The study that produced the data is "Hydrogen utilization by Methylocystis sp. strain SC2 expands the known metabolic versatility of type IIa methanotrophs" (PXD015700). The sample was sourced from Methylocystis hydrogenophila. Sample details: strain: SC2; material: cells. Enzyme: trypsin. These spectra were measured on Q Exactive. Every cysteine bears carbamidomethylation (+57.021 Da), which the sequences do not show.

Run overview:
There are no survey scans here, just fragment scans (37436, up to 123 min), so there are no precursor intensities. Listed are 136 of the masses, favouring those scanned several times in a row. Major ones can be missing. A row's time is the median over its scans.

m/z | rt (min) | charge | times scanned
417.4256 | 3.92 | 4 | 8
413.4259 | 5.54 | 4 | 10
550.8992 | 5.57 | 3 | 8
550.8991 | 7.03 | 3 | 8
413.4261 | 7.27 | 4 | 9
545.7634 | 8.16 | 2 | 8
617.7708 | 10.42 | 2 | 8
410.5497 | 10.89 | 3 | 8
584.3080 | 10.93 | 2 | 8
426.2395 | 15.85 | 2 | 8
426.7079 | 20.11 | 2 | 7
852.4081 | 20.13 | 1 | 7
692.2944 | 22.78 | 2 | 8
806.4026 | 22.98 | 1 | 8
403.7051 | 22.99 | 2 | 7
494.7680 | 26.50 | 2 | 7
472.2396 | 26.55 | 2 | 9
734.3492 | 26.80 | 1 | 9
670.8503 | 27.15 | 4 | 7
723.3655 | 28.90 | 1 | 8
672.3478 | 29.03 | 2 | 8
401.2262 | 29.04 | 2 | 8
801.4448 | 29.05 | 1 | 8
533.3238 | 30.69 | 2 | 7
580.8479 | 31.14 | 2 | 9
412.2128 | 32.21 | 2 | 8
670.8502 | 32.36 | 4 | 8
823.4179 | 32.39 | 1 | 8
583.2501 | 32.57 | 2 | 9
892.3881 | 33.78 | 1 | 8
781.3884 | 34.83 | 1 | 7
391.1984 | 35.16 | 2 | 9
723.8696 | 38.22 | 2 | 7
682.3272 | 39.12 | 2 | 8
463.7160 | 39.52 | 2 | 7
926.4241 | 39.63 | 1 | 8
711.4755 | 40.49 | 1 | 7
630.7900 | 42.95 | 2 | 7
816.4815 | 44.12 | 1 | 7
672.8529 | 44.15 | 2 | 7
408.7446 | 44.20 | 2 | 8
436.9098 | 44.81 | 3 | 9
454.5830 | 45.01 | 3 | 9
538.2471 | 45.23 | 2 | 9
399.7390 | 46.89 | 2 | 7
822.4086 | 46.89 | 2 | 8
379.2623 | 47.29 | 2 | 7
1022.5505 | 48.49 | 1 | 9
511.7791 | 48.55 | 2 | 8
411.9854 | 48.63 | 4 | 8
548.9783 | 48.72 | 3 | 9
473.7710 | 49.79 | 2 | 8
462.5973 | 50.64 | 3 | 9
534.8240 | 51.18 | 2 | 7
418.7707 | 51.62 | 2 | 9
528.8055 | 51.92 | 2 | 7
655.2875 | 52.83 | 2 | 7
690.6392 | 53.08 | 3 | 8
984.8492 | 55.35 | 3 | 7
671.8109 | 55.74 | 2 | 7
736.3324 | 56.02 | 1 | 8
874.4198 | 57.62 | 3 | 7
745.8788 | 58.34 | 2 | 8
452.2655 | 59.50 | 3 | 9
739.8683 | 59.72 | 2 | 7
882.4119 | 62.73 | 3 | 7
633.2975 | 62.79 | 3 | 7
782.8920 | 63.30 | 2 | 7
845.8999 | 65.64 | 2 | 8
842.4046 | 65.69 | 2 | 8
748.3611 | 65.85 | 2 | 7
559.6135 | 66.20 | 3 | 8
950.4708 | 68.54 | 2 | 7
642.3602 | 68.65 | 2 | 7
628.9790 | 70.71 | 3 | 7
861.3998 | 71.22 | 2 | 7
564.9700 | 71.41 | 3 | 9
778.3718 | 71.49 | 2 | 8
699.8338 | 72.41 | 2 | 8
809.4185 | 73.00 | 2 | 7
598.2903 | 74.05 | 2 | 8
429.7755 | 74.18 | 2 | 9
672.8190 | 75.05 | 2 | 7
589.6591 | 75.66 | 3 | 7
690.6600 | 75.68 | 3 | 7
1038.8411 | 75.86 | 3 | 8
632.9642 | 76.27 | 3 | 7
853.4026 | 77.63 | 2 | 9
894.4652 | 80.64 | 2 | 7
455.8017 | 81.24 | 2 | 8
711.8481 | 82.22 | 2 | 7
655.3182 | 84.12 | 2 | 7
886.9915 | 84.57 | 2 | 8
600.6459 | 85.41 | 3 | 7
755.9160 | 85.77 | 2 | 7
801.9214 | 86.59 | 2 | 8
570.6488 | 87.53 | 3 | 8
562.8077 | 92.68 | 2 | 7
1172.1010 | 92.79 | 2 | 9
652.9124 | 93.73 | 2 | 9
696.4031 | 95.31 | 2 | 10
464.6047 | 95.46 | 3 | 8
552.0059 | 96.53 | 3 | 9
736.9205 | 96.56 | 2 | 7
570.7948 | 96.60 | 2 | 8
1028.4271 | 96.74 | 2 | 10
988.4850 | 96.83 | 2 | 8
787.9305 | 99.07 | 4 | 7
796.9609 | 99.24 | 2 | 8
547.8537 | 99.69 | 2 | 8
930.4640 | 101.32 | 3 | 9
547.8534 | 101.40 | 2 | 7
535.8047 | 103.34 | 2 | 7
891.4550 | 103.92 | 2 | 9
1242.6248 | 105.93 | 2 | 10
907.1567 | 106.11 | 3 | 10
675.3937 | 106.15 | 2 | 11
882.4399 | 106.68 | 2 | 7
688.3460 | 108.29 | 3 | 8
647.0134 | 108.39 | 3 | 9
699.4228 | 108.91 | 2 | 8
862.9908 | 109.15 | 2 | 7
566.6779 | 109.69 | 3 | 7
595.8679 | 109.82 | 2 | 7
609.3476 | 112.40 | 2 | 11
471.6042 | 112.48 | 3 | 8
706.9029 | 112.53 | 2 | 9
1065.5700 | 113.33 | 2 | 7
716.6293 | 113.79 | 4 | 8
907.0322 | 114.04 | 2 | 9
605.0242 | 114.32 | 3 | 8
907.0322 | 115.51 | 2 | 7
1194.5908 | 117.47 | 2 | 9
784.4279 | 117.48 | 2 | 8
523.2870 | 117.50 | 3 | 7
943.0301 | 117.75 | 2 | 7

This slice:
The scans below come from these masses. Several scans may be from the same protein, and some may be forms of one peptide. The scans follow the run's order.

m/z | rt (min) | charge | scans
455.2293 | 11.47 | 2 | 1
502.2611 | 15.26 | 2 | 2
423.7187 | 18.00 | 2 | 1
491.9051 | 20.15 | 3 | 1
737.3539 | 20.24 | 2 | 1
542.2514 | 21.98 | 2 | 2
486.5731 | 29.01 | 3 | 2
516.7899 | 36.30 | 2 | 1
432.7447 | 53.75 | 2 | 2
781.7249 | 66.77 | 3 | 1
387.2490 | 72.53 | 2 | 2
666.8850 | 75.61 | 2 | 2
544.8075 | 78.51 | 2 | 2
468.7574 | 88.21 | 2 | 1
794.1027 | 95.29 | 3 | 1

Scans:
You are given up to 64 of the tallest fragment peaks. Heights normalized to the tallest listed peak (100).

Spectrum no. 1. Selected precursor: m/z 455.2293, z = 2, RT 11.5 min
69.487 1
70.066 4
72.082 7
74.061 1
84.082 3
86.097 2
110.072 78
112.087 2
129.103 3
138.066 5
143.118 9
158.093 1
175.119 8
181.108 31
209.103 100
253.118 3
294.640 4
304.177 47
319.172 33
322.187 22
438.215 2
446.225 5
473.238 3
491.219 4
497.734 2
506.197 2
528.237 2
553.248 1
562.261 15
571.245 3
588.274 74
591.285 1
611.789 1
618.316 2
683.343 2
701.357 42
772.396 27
ID: HALPGDGSR
Est. probability: 0.99
From: dITP/XTP pyrophosphatase (LMG27198_11120, A0A9W6LR06, Methylocystis echinoides)
Fragment matches: {"70.07": "imm. P", "86.10": "imm. L/I", "110.07": "imm. H", "112.09": "imm. R-NH3", "158.09": "y1-NH3", "175.12": "y1", "181.11": "a2", "209.10": "b2", "294.64": "y6 2+", "304.18": "b3-H2O", "319.17": "y3", "322.19": "b3", "446.23": "p-H2O 2+", "491.22": "y5", "571.25": "y6-NH3", "588.27": "y6", "591.29": "b6", "683.34": "y7-H2O", "701.36": "y7", "772.40": "y8"}

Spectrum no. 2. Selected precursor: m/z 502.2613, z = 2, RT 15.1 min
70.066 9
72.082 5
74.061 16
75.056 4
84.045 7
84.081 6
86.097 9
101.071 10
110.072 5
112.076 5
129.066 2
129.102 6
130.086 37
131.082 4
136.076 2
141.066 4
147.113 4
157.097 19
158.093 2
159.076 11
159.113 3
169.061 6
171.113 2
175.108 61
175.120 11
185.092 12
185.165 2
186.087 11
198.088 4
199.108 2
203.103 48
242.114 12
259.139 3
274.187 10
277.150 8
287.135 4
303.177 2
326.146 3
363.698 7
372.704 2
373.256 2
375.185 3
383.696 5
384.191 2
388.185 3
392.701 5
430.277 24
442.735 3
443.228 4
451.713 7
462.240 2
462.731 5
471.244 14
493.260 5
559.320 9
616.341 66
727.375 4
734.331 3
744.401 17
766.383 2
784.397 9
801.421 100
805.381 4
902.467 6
ID: TTGQGEGVVR
Est. probability: 0.99
From: Copper-binding protein (F7D13_15910, A0ABX6END6, Methylocystis rosea)
Fragment matches: {"72.08": "imm. V", "74.06": "a1", "84.05": "imm. E-H2O", "101.07": "imm. Q", "129.10": "internal GV-CO", "131.08": "internal TG-CO", "141.07": "internal TG-H2O", "157.10": "internal GV", "158.09": "y1-NH3", "159.08": "internal TG", "175.11": "a2", "175.12": "y1", "185.09": "b2-H2O", "186.09": "internal GQ", "203.10": "b2", "242.11": "b3-H2O", "274.19": "y2", "287.14": "internal TGQ", "363.70": "y7-H2O 2+", "372.70": "y7 2+", "373.26": "y3", "388.19": "b4", "392.70": "y8-NH3 2+", "430.28": "y4", "442.74": "y9-H2O 2+", "443.23": "y9-NH3 2+", "493.26": "p-H2O 2+", "559.32": "y5", "616.34": "y6", "727.38": "y7-NH3", "744.40": "y7", "784.40": "y8-NH3", "801.42": "y8", "902.47": "y9"}

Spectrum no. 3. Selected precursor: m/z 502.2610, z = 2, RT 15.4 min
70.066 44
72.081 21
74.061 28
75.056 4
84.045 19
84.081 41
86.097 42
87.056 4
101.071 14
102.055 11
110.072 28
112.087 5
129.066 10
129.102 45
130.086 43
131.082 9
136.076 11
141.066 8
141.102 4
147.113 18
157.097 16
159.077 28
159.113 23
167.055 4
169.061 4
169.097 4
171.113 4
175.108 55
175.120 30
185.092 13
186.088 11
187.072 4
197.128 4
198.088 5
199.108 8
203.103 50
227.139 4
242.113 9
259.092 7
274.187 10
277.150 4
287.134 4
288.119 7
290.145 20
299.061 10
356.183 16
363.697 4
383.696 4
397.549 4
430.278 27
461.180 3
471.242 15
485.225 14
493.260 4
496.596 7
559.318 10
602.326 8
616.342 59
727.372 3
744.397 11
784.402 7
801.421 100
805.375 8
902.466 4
The same precursor as scan 2 and at about the same time. Recurring here: scan 2's y1, y2, y4, y5, y6, y7, y8 and y9.
ID: TTGQGEGVVR
Est. probability: 0.99
From: Copper-binding protein (F7D13_15910, A0ABX6END6, Methylocystis rosea)
Fragment matches: {"72.08": "imm. V", "74.06": "a1", "84.05": "imm. E-H2O", "101.07": "imm. Q", "102.06": "imm. E", "112.09": "imm. R-NH3", "129.10": "internal GV-CO", "131.08": "internal TG-CO", "141.07": "internal TG-H2O", "157.10": "internal GV", "159.08": "internal TG", "169.06": "internal GE-H2O", "175.11": "a2", "175.12": "y1", "185.09": "b2-H2O", "186.09": "internal GQ", "187.07": "internal GE", "203.10": "b2", "242.11": "b3-H2O", "274.19": "y2", "287.13": "internal TGQ", "363.70": "y7-H2O 2+", "430.28": "y4", "493.26": "p-H2O 2+", "559.32": "y5", "616.34": "y6", "727.37": "y7-NH3", "744.40": "y7", "784.40": "y8-NH3", "801.42": "y8", "902.47": "y9"}

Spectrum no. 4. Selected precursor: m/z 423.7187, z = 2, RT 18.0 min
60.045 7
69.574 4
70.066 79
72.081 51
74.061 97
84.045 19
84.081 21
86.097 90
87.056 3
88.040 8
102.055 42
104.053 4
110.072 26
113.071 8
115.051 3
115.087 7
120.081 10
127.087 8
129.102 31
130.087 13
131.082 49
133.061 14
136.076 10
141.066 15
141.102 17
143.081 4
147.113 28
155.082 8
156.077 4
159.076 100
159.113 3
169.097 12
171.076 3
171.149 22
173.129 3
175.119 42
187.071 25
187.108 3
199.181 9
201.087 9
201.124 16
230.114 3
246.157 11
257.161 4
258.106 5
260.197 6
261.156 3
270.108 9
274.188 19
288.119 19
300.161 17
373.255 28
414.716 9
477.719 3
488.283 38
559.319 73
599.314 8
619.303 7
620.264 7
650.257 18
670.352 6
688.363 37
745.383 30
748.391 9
ID: TGEADVVR
Est. probability: 0.99
From: DNA ligase (ligA, A0ABX6EJU9, Methylocystis rosea)
Fragment matches: {"72.08": "imm. V", "74.06": "a1", "84.05": "imm. E-H2O", "88.04": "imm. D", "102.06": "imm. E", "131.08": "a2", "141.07": "b2-H2O", "159.08": "b2", "175.12": "y1", "187.07": "internal GE", "201.09": "internal EA", "257.16": "y2-NH3", "258.11": "internal GEA", "270.11": "b3-H2O", "274.19": "y2", "288.12": "b3", "373.26": "y3", "414.72": "p-H2O 2+", "488.28": "y4", "559.32": "y5", "670.35": "y6-H2O", "688.36": "y6", "745.38": "y7"}

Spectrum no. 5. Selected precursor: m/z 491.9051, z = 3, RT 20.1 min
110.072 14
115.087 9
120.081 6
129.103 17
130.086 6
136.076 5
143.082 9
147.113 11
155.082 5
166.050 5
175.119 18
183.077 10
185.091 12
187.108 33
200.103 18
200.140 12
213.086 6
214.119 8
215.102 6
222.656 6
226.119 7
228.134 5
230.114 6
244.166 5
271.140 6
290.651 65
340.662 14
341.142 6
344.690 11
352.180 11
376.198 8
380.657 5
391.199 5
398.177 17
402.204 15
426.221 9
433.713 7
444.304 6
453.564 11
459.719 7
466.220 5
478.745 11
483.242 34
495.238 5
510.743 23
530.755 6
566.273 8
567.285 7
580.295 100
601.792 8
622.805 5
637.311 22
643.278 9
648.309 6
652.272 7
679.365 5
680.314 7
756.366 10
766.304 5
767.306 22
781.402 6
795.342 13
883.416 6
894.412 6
ID: DPQIHGM[Oxidation]VPGGHGR
Est. probability: 0.99
From: Uncharacterized protein (F7D13_18110, A0ABX6ENS6, Methylocystis rosea)
Fragment matches: {"110.07": "imm. H", "155.08": "internal PG", "175.12": "y1", "185.09": "a2", "213.09": "b2", "226.12": "internal PQ", "290.65": "y6 2+", "341.14": "b3", "398.18": "b7 2+", "426.22": "y4", "453.56": "y13 3+", "466.22": "y5-NH3", "478.75": "y10-CH4SO 2+", "483.24": "y5", "510.74": "y10 2+", "567.29": "y11 2+", "580.30": "y6", "622.81": "y12-NH3 2+", "648.31": "b6", "679.37": "y7", "680.31": "internal PQIHGM[Oxidation]", "795.34": "b7", "883.42": "y9", "894.41": "b8"}

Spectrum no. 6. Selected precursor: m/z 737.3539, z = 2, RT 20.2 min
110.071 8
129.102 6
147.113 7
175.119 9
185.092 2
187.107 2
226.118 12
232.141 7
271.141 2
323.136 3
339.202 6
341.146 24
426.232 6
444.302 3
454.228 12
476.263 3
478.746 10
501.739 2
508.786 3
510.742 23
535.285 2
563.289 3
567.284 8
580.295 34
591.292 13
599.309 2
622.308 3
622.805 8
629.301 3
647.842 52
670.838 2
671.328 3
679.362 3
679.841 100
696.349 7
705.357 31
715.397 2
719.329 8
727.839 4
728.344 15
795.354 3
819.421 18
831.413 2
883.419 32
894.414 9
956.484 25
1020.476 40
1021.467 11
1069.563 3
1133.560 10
Same neutral mass as scan 5, at another charge and at about the same time. Shared peaks include that scan's b7, b8, y1, y6, y7, y9, y10 2+ and y11 2+.
ID: DPQIHGM[Oxidation]VPGGHGR
Est. probability: 0.99
From: Uncharacterized protein (F7D13_18110, A0ABX6ENS6, Methylocystis rosea)
Fragment matches: {"110.07": "imm. H", "175.12": "y1", "185.09": "a2", "226.12": "internal PQ", "232.14": "y2", "323.14": "b3-H2O", "339.20": "internal PQI", "341.15": "b3", "426.23": "a4", "454.23": "b4", "476.26": "internal PQIH", "478.75": "y10-CH4SO 2+", "510.74": "y10 2+", "535.29": "y11-CH4SO 2+", "563.29": "a5", "567.28": "y11 2+", "580.30": "y6", "591.29": "b5", "622.81": "y12-NH3 2+", "647.84": "y13-CH4SO 2+", "671.33": "y13-NH3 2+", "679.36": "y7", "679.84": "y13 2+", "705.36": "p-CH4SO 2+", "728.34": "p-H2O 2+", "795.35": "b7", "819.42": "y9-CH4SO", "883.42": "y9", "894.41": "b8", "956.48": "y10-CH4SO", "1020.48": "y10", "1069.56": "y11-CH4SO", "1133.56": "y11"}

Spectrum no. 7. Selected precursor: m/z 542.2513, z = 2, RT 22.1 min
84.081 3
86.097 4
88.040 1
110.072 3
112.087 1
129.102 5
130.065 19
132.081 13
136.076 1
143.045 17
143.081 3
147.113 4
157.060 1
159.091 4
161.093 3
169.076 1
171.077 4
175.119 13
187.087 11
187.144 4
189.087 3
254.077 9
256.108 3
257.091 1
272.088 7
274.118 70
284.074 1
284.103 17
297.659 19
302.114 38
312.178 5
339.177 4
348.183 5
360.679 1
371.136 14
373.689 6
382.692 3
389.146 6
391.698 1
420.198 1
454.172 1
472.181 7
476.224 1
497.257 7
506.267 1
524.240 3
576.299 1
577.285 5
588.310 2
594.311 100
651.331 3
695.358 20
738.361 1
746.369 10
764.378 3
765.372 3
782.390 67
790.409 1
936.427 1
ID: DWSTPGQHR
Est. probability: 0.99
From: Uncharacterized protein (F7D13_18110, A0ABX6ENS6, Methylocystis rosea)
Fragment matches: {"88.04": "a1", "110.07": "imm. H", "112.09": "imm. R-NH3", "159.09": "imm. W", "161.09": "internal ST-CO", "171.08": "internal ST-H2O", "175.12": "y1", "189.09": "internal ST", "274.12": "a2", "284.10": "b2-H2O", "297.66": "y5 2+", "302.11": "b2", "312.18": "y2", "339.18": "y6-H2O 2+", "348.18": "y6 2+", "371.14": "b3-H2O", "382.69": "y7-H2O 2+", "389.15": "b3", "391.70": "y7 2+", "420.20": "internal PGQH", "472.18": "b4-H2O", "476.22": "y8-NH3 2+", "497.26": "y4", "577.29": "y5-NH3", "594.31": "y5", "695.36": "y6", "764.38": "y7-H2O", "782.39": "y7"}

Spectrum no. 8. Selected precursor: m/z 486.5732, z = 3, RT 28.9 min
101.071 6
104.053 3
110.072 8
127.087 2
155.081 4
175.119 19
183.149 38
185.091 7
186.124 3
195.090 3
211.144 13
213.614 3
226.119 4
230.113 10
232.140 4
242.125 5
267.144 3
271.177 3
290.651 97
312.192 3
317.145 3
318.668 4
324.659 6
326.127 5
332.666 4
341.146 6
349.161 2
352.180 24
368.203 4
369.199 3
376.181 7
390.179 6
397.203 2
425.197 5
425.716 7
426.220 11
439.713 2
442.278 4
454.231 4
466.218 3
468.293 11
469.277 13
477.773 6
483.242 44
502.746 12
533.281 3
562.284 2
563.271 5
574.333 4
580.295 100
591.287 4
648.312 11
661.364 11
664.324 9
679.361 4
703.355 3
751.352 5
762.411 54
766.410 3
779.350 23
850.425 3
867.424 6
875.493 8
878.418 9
Relative to scan 6, the neutral mass is about 16.00 Da lighter. The peaks in common include scan 6's b3, b4, b5, y1, y2, y6 and y7. Shifted by that mass, divided by the ion's charge: scan 6's b7 to 779.35, b8 to 878.42, y9 to 867.42, y10 2+ to 502.75.
ID: DPQIHGMVPGGHGR
Est. probability: 0.99
From: Uncharacterized protein (F7D13_18110, A0ABX6ENS6, Methylocystis rosea)
Fragment matches: {"101.07": "imm. Q", "104.05": "imm. M", "110.07": "imm. H", "127.09": "internal PG-CO", "155.08": "internal PG", "175.12": "y1", "185.09": "a2", "195.09": "internal HG", "213.61": "y4 2+", "226.12": "internal PQ", "232.14": "y2", "242.13": "y5 2+", "290.65": "y6 2+", "324.66": "b6 2+", "326.13": "internal HGM", "341.15": "b3", "349.16": "internal PGGH", "369.20": "y3", "390.18": "b7 2+", "425.20": "internal HGMV", "426.22": "y4", "439.71": "b8 2+", "454.23": "b4", "466.22": "y5-NH3", "483.24": "y5", "502.75": "y10 2+", "533.28": "internal PQIHG", "563.27": "y6-NH3", "580.30": "y6", "591.29": "b5", "648.31": "b6", "664.32": "internal PQIHGM", "679.36": "y7", "751.35": "a7", "779.35": "b7", "850.43": "a8", "867.42": "y9", "878.42": "b8"}

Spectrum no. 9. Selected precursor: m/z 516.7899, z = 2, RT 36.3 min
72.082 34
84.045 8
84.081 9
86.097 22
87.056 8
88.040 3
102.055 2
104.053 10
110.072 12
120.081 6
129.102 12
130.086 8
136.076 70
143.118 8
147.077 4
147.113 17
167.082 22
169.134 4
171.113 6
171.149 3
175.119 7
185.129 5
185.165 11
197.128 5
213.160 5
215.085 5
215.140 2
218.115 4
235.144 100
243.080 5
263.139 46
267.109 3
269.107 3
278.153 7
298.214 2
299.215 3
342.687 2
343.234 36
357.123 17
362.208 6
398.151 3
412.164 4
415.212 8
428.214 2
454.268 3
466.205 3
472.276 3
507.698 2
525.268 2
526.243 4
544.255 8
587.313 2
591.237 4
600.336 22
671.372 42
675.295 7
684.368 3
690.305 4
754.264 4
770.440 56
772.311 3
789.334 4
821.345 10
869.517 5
ID: YVVAGAEPVK
Est. probability: 0.99
From: Acyl-[ACP]--phospholipid O-acyltransferase (EHO51_15440, A0A3G8M7Q2, Methylocystis rosea)
Fragment matches: {"72.08": "imm. V", "84.05": "imm. E-H2O", "84.08": "imm. K-NH3", "102.06": "imm. E", "129.10": "y1-H2O", "130.09": "y1-NH3", "136.08": "imm. Y", "143.12": "internal VA-CO", "147.11": "y1", "169.13": "internal PV-CO", "171.11": "internal VA", "197.13": "internal PV", "235.14": "a2", "263.14": "b2", "343.23": "y3", "362.21": "b3", "454.27": "y4-H2O", "472.28": "y4", "600.34": "y6", "671.37": "y7", "770.44": "y8", "869.52": "y9"}

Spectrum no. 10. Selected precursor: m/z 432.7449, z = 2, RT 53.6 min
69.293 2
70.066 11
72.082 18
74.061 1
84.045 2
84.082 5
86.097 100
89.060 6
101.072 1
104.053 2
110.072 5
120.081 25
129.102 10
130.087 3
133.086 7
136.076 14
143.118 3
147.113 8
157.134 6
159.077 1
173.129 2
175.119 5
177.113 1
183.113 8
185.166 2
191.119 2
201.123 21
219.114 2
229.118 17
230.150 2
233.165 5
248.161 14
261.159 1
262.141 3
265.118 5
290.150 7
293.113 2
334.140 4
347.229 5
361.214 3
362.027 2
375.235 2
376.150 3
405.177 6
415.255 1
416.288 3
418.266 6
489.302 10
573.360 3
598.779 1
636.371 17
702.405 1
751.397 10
ID: LDFAAVTK
Est. probability: 0.99
From: Acyl-[ACP]--phospholipid O-acyltransferase (EHO51_15440, A0A3G8M7Q2, Methylocystis rosea)
Fragment matches: {"72.08": "imm. V", "74.06": "imm. T", "84.08": "imm. K-NH3", "86.10": "imm. L/I", "120.08": "imm. F", "129.10": "y1-H2O", "130.09": "y1-NH3", "147.11": "y1", "191.12": "internal FA-CO", "201.12": "a2", "219.11": "internal FA", "229.12": "b2", "230.15": "y2-H2O", "248.16": "y2", "290.15": "internal FAA", "334.14": "internal DFA", "347.23": "y3", "405.18": "internal DFAA", "418.27": "y4", "489.30": "y5", "636.37": "y6", "751.40": "y7"}

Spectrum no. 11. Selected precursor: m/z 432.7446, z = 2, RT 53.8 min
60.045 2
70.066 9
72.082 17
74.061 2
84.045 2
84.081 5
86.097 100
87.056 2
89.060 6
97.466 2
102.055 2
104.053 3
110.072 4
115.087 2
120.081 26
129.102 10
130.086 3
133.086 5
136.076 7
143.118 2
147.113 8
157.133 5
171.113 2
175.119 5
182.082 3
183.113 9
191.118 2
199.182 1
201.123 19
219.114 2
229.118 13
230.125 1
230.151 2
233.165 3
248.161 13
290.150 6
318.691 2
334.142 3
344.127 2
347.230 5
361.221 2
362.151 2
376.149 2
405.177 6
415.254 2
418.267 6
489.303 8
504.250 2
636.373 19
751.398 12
The same precursor as scan 10 and at about the same time. Shared peaks include that scan's b2, y1, y2, y3, y4, y5, y6 and y7.
ID: LDFAAVTK
Est. probability: 0.99
From: Acyl-[ACP]--phospholipid O-acyltransferase (EHO51_15440, A0A3G8M7Q2, Methylocystis rosea)
Fragment matches: {"72.08": "imm. V", "74.06": "imm. T", "84.08": "imm. K-NH3", "86.10": "imm. L/I", "120.08": "imm. F", "129.10": "y1-H2O", "130.09": "y1-NH3", "143.12": "internal AV-CO", "147.11": "y1", "171.11": "internal AV", "191.12": "internal FA-CO", "201.12": "a2", "219.11": "internal FA", "229.12": "b2", "230.15": "y2-H2O", "248.16": "y2", "290.15": "internal FAA", "318.69": "y6 2+", "334.14": "internal DFA", "347.23": "y3", "405.18": "internal DFAA", "418.27": "y4", "489.30": "y5", "636.37": "y6", "751.40": "y7"}

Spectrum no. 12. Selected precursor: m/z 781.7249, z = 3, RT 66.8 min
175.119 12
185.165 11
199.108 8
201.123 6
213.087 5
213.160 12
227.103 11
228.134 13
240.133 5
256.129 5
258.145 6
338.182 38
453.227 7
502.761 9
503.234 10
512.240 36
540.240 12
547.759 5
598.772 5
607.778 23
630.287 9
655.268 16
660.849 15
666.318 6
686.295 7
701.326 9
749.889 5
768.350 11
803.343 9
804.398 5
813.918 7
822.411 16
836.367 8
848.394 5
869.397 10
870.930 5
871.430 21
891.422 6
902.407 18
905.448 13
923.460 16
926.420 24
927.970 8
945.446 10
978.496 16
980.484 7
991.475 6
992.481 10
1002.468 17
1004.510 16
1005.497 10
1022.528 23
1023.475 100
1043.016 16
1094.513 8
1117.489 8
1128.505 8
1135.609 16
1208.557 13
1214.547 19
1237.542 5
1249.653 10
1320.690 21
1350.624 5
ID: SGLAAEHGVTVLNAPGTIDSDYR
Est. probability: 0.99
From: Deoxyuridine 5'-triphosphate nucleotidohydrolase (dut, A0A3G8M5V3, Methylocystis rosea)
Fragment matches: {"175.12": "y1", "185.17": "internal VL-CO", "201.12": "internal VT", "213.16": "internal VL", "228.13": "internal LN", "240.13": "b3-H2O", "256.13": "internal PGT", "258.15": "b3", "338.18": "y2", "453.23": "b10-H2O 2+", "502.76": "b11-H2O 2+", "503.23": "y9-H2O 2+", "512.24": "y9 2+", "540.24": "y4", "547.76": "y10 2+", "655.27": "y5", "660.85": "b14 2+", "666.32": "b7", "768.35": "y6", "804.40": "b9-H2O", "822.41": "b9", "869.40": "y7", "905.45": "b10-H2O", "923.46": "b10", "926.42": "y8", "1004.51": "b11-H2O", "1022.53": "b11", "1023.48": "y9", "1094.51": "y10", "1135.61": "b12", "1208.56": "y11", "1249.65": "b13", "1320.69": "b14"}

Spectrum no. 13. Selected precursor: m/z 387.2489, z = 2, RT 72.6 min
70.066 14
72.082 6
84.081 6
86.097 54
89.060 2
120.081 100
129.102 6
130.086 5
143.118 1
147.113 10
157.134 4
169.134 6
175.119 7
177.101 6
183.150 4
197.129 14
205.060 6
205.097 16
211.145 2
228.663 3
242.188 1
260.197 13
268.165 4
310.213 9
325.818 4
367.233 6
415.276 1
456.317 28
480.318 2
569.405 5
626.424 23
ID: FGLPVIK
Est. probability: 0.99
From: N-(5'-phosphoribosyl)anthranilate isomerase (trpF, A0ABX6EHL4, Methylocystis rosea)
Fragment matches: {"70.07": "imm. P", "72.08": "imm. V", "84.08": "imm. K-NH3", "86.10": "imm. L/I", "120.08": "imm. F", "129.10": "y1-H2O", "130.09": "y1-NH3", "147.11": "y1", "169.13": "internal PV-CO", "177.10": "a2", "183.15": "internal LP-CO", "197.13": "internal PV", "205.10": "b2", "211.15": "internal LP", "228.66": "y4 2+", "242.19": "y2-H2O", "260.20": "y2", "268.17": "internal GLP", "310.21": "internal LPV", "367.23": "internal GLPV", "456.32": "y4", "569.41": "y5", "626.42": "y6"}

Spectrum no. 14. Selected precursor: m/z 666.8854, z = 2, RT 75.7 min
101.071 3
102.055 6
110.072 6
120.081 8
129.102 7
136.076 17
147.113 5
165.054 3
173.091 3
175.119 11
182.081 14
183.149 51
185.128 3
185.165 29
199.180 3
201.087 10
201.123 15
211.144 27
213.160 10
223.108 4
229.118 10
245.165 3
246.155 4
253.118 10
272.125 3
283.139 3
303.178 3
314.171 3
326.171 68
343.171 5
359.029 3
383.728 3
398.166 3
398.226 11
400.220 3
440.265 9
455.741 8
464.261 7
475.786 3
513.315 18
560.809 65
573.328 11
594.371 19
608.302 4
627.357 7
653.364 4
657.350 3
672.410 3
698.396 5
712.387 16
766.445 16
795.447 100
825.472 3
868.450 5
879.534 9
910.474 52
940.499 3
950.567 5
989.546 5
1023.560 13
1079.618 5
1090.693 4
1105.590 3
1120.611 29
ID: VIPLDPANPLGAR
Est. probability: 0.99
From: Acyl-[ACP]--phospholipid O-acyltransferase (EHO51_15440, A0A3G8M7Q2, Methylocystis rosea)
Fragment matches: {"175.12": "y1", "183.15": "internal IP-CO", "185.17": "a2", "201.12": "internal LD-CO", "211.14": "internal IP", "213.16": "b2", "229.12": "internal LD", "246.16": "y2", "283.14": "internal PAN", "303.18": "y3", "326.17": "internal PLD", "398.17": "internal DPAN", "398.23": "y8 2+", "455.74": "y9 2+", "513.32": "y5", "560.81": "y11 2+", "608.30": "internal PLDPAN", "627.36": "y6", "698.40": "y7", "795.45": "y8", "910.47": "y9", "1023.56": "y10", "1120.61": "y11"}

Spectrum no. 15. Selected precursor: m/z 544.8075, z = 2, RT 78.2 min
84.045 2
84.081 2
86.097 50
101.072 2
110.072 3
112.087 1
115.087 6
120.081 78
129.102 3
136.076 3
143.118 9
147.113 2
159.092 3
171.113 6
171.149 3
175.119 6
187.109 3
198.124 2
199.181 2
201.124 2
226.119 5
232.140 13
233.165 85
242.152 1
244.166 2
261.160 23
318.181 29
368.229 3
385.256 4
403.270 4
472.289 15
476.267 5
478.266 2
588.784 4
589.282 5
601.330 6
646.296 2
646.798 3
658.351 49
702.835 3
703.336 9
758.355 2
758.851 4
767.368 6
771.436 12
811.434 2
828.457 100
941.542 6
ID: FLGLGESPLR
Est. probability: 0.99
From: DNA ligase (ligA, A0ABX6EJU9, Methylocystis rosea)
Fragment matches: {"84.05": "imm. E-H2O", "86.10": "imm. L/I", "112.09": "imm. R-NH3", "120.08": "imm. F", "143.12": "internal LG-CO", "171.11": "internal LG", "175.12": "y1", "233.17": "a2", "261.16": "b2", "318.18": "b3", "368.23": "y3-NH3", "385.26": "y3", "472.29": "y4", "601.33": "y5", "658.35": "y6", "771.44": "y7", "811.43": "y8-NH3", "828.46": "y8", "941.54": "y9"}

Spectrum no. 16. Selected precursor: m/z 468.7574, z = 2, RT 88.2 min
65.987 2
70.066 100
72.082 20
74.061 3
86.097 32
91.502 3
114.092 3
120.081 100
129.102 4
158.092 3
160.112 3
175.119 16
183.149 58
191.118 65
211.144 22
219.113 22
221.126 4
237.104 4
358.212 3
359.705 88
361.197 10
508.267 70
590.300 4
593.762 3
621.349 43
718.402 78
ID: FAPLFWR
Est. probability: 0.99
From: Acyl-[ACP]--phospholipid O-acyltransferase (EHO51_15440, A0A3G8M7Q2, Methylocystis rosea)
Fragment matches: {"70.07": "imm. P", "86.10": "imm. L/I", "120.08": "imm. F", "158.09": "y1-NH3", "175.12": "y1", "183.15": "internal PL-CO", "191.12": "a2", "211.14": "internal PL", "219.11": "b2", "358.21": "internal PLF", "359.71": "y5 2+", "361.20": "y2", "508.27": "y3", "621.35": "y4", "718.40": "y5"}

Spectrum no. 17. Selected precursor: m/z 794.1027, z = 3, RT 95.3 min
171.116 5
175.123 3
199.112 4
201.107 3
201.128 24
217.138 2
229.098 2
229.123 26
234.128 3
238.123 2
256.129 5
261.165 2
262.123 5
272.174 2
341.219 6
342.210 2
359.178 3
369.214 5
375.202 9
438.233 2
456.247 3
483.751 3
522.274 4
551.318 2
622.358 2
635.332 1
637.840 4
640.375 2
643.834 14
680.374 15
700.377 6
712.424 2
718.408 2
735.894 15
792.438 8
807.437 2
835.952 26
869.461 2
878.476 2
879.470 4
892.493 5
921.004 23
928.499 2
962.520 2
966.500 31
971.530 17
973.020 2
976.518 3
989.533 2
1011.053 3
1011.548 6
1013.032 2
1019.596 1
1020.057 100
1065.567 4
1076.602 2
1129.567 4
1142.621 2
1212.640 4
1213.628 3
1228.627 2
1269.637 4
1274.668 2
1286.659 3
ID: DLIPTGLSIALPQGYEGQVRPR
Est. probability: 0.99
From: Deoxyuridine 5'-triphosphate nucleotidohydrolase (dut, A0A3G8M5V3, Methylocystis rosea)
Fragment matches: {"256.13": "internal PTG", "272.17": "y2", "369.21": "internal IPTG", "456.25": "internal PTGLS", "522.27": "y9-H2O 2+", "643.83": "y11 2+", "680.37": "y19 3+", "700.38": "y12 2+", "712.42": "y6", "735.89": "y13 2+", "792.44": "y14 2+", "835.95": "y15 2+", "892.49": "y16 2+", "921.00": "y17 2+", "962.52": "y18-H2O 2+", "971.53": "y18 2+", "1011.05": "y19-H2O 2+", "1011.55": "y19-NH3 2+", "1020.06": "y19 2+", "1076.60": "y20 2+", "1269.64": "y11-NH3", "1286.66": "y11"}

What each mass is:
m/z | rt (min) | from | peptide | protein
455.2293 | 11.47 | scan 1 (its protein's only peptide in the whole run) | HALPGDGSR | dITP/XTP pyrophosphatase (A0A9W6LR06) (rests on one peptide)
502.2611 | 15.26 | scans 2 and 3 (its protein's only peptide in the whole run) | TTGQGEGVVR | Copper-binding protein (A0ABX6END6) (rests on one peptide)
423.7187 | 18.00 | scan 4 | TGEADVVR | ligA
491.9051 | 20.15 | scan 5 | DPQIHGM[Oxidation]VPGGHGR | Uncharacterized protein (A0ABX6ENS6)
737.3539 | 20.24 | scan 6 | DPQIHGM[Oxidation]VPGGHGR | Uncharacterized protein (A0ABX6ENS6)
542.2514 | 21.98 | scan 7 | DWSTPGQHR | Uncharacterized protein (A0ABX6ENS6)
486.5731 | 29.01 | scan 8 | DPQIHGMVPGGHGR | Uncharacterized protein (A0ABX6ENS6)
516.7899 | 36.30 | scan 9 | YVVAGAEPVK | Acyl-[ACP]--phospholipid O-acyltransferase (A0A3G8M7Q2)
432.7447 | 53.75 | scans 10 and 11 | LDFAAVTK | Acyl-[ACP]--phospholipid O-acyltransferase (A0A3G8M7Q2)
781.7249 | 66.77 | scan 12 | SGLAAEHGVTVLNAPGTIDSDYR | dut
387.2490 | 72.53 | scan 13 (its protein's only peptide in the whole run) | FGLPVIK | trpF (rests on one peptide)
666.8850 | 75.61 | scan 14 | VIPLDPANPLGAR | Acyl-[ACP]--phospholipid O-acyltransferase (A0A3G8M7Q2)
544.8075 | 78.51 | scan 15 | FLGLGESPLR | ligA
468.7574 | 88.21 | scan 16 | FAPLFWR | Acyl-[ACP]--phospholipid O-acyltransferase (A0A3G8M7Q2)
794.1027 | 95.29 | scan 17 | DLIPTGLSIALPQGYEGQVRPR | dut

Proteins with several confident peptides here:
- Scans 4 and 15: 2 peptides of DNA ligase (ligA, A0ABX6EJU9, Methylocystis rosea). These scans cover residues 117-126 and 438-445 of its 704 residues.
- Scans 5, 6, 7 and 8: 2 peptides of Uncharacterized protein (F7D13_18110, A0ABX6ENS6, Methylocystis rosea). These scans cover residues 27-40 and 45-53 of its 70 residues.
- Scans 9, 10, 11, 14 and 16: 4 peptides of Acyl-[ACP]--phospholipid O-acyltransferase (EHO51_15440, A0A3G8M7Q2, Methylocystis rosea). These scans cover residues 11-17, 497-509, 904-913 and 1114-1121 of its 1152 residues.
- Scans 12 and 17: 2 peptides of Deoxyuridine 5'-triphosphate nucleotidohydrolase (dut, A0A3G8M5V3, Methylocystis rosea). These scans cover residues 47-91 of its 153 residues.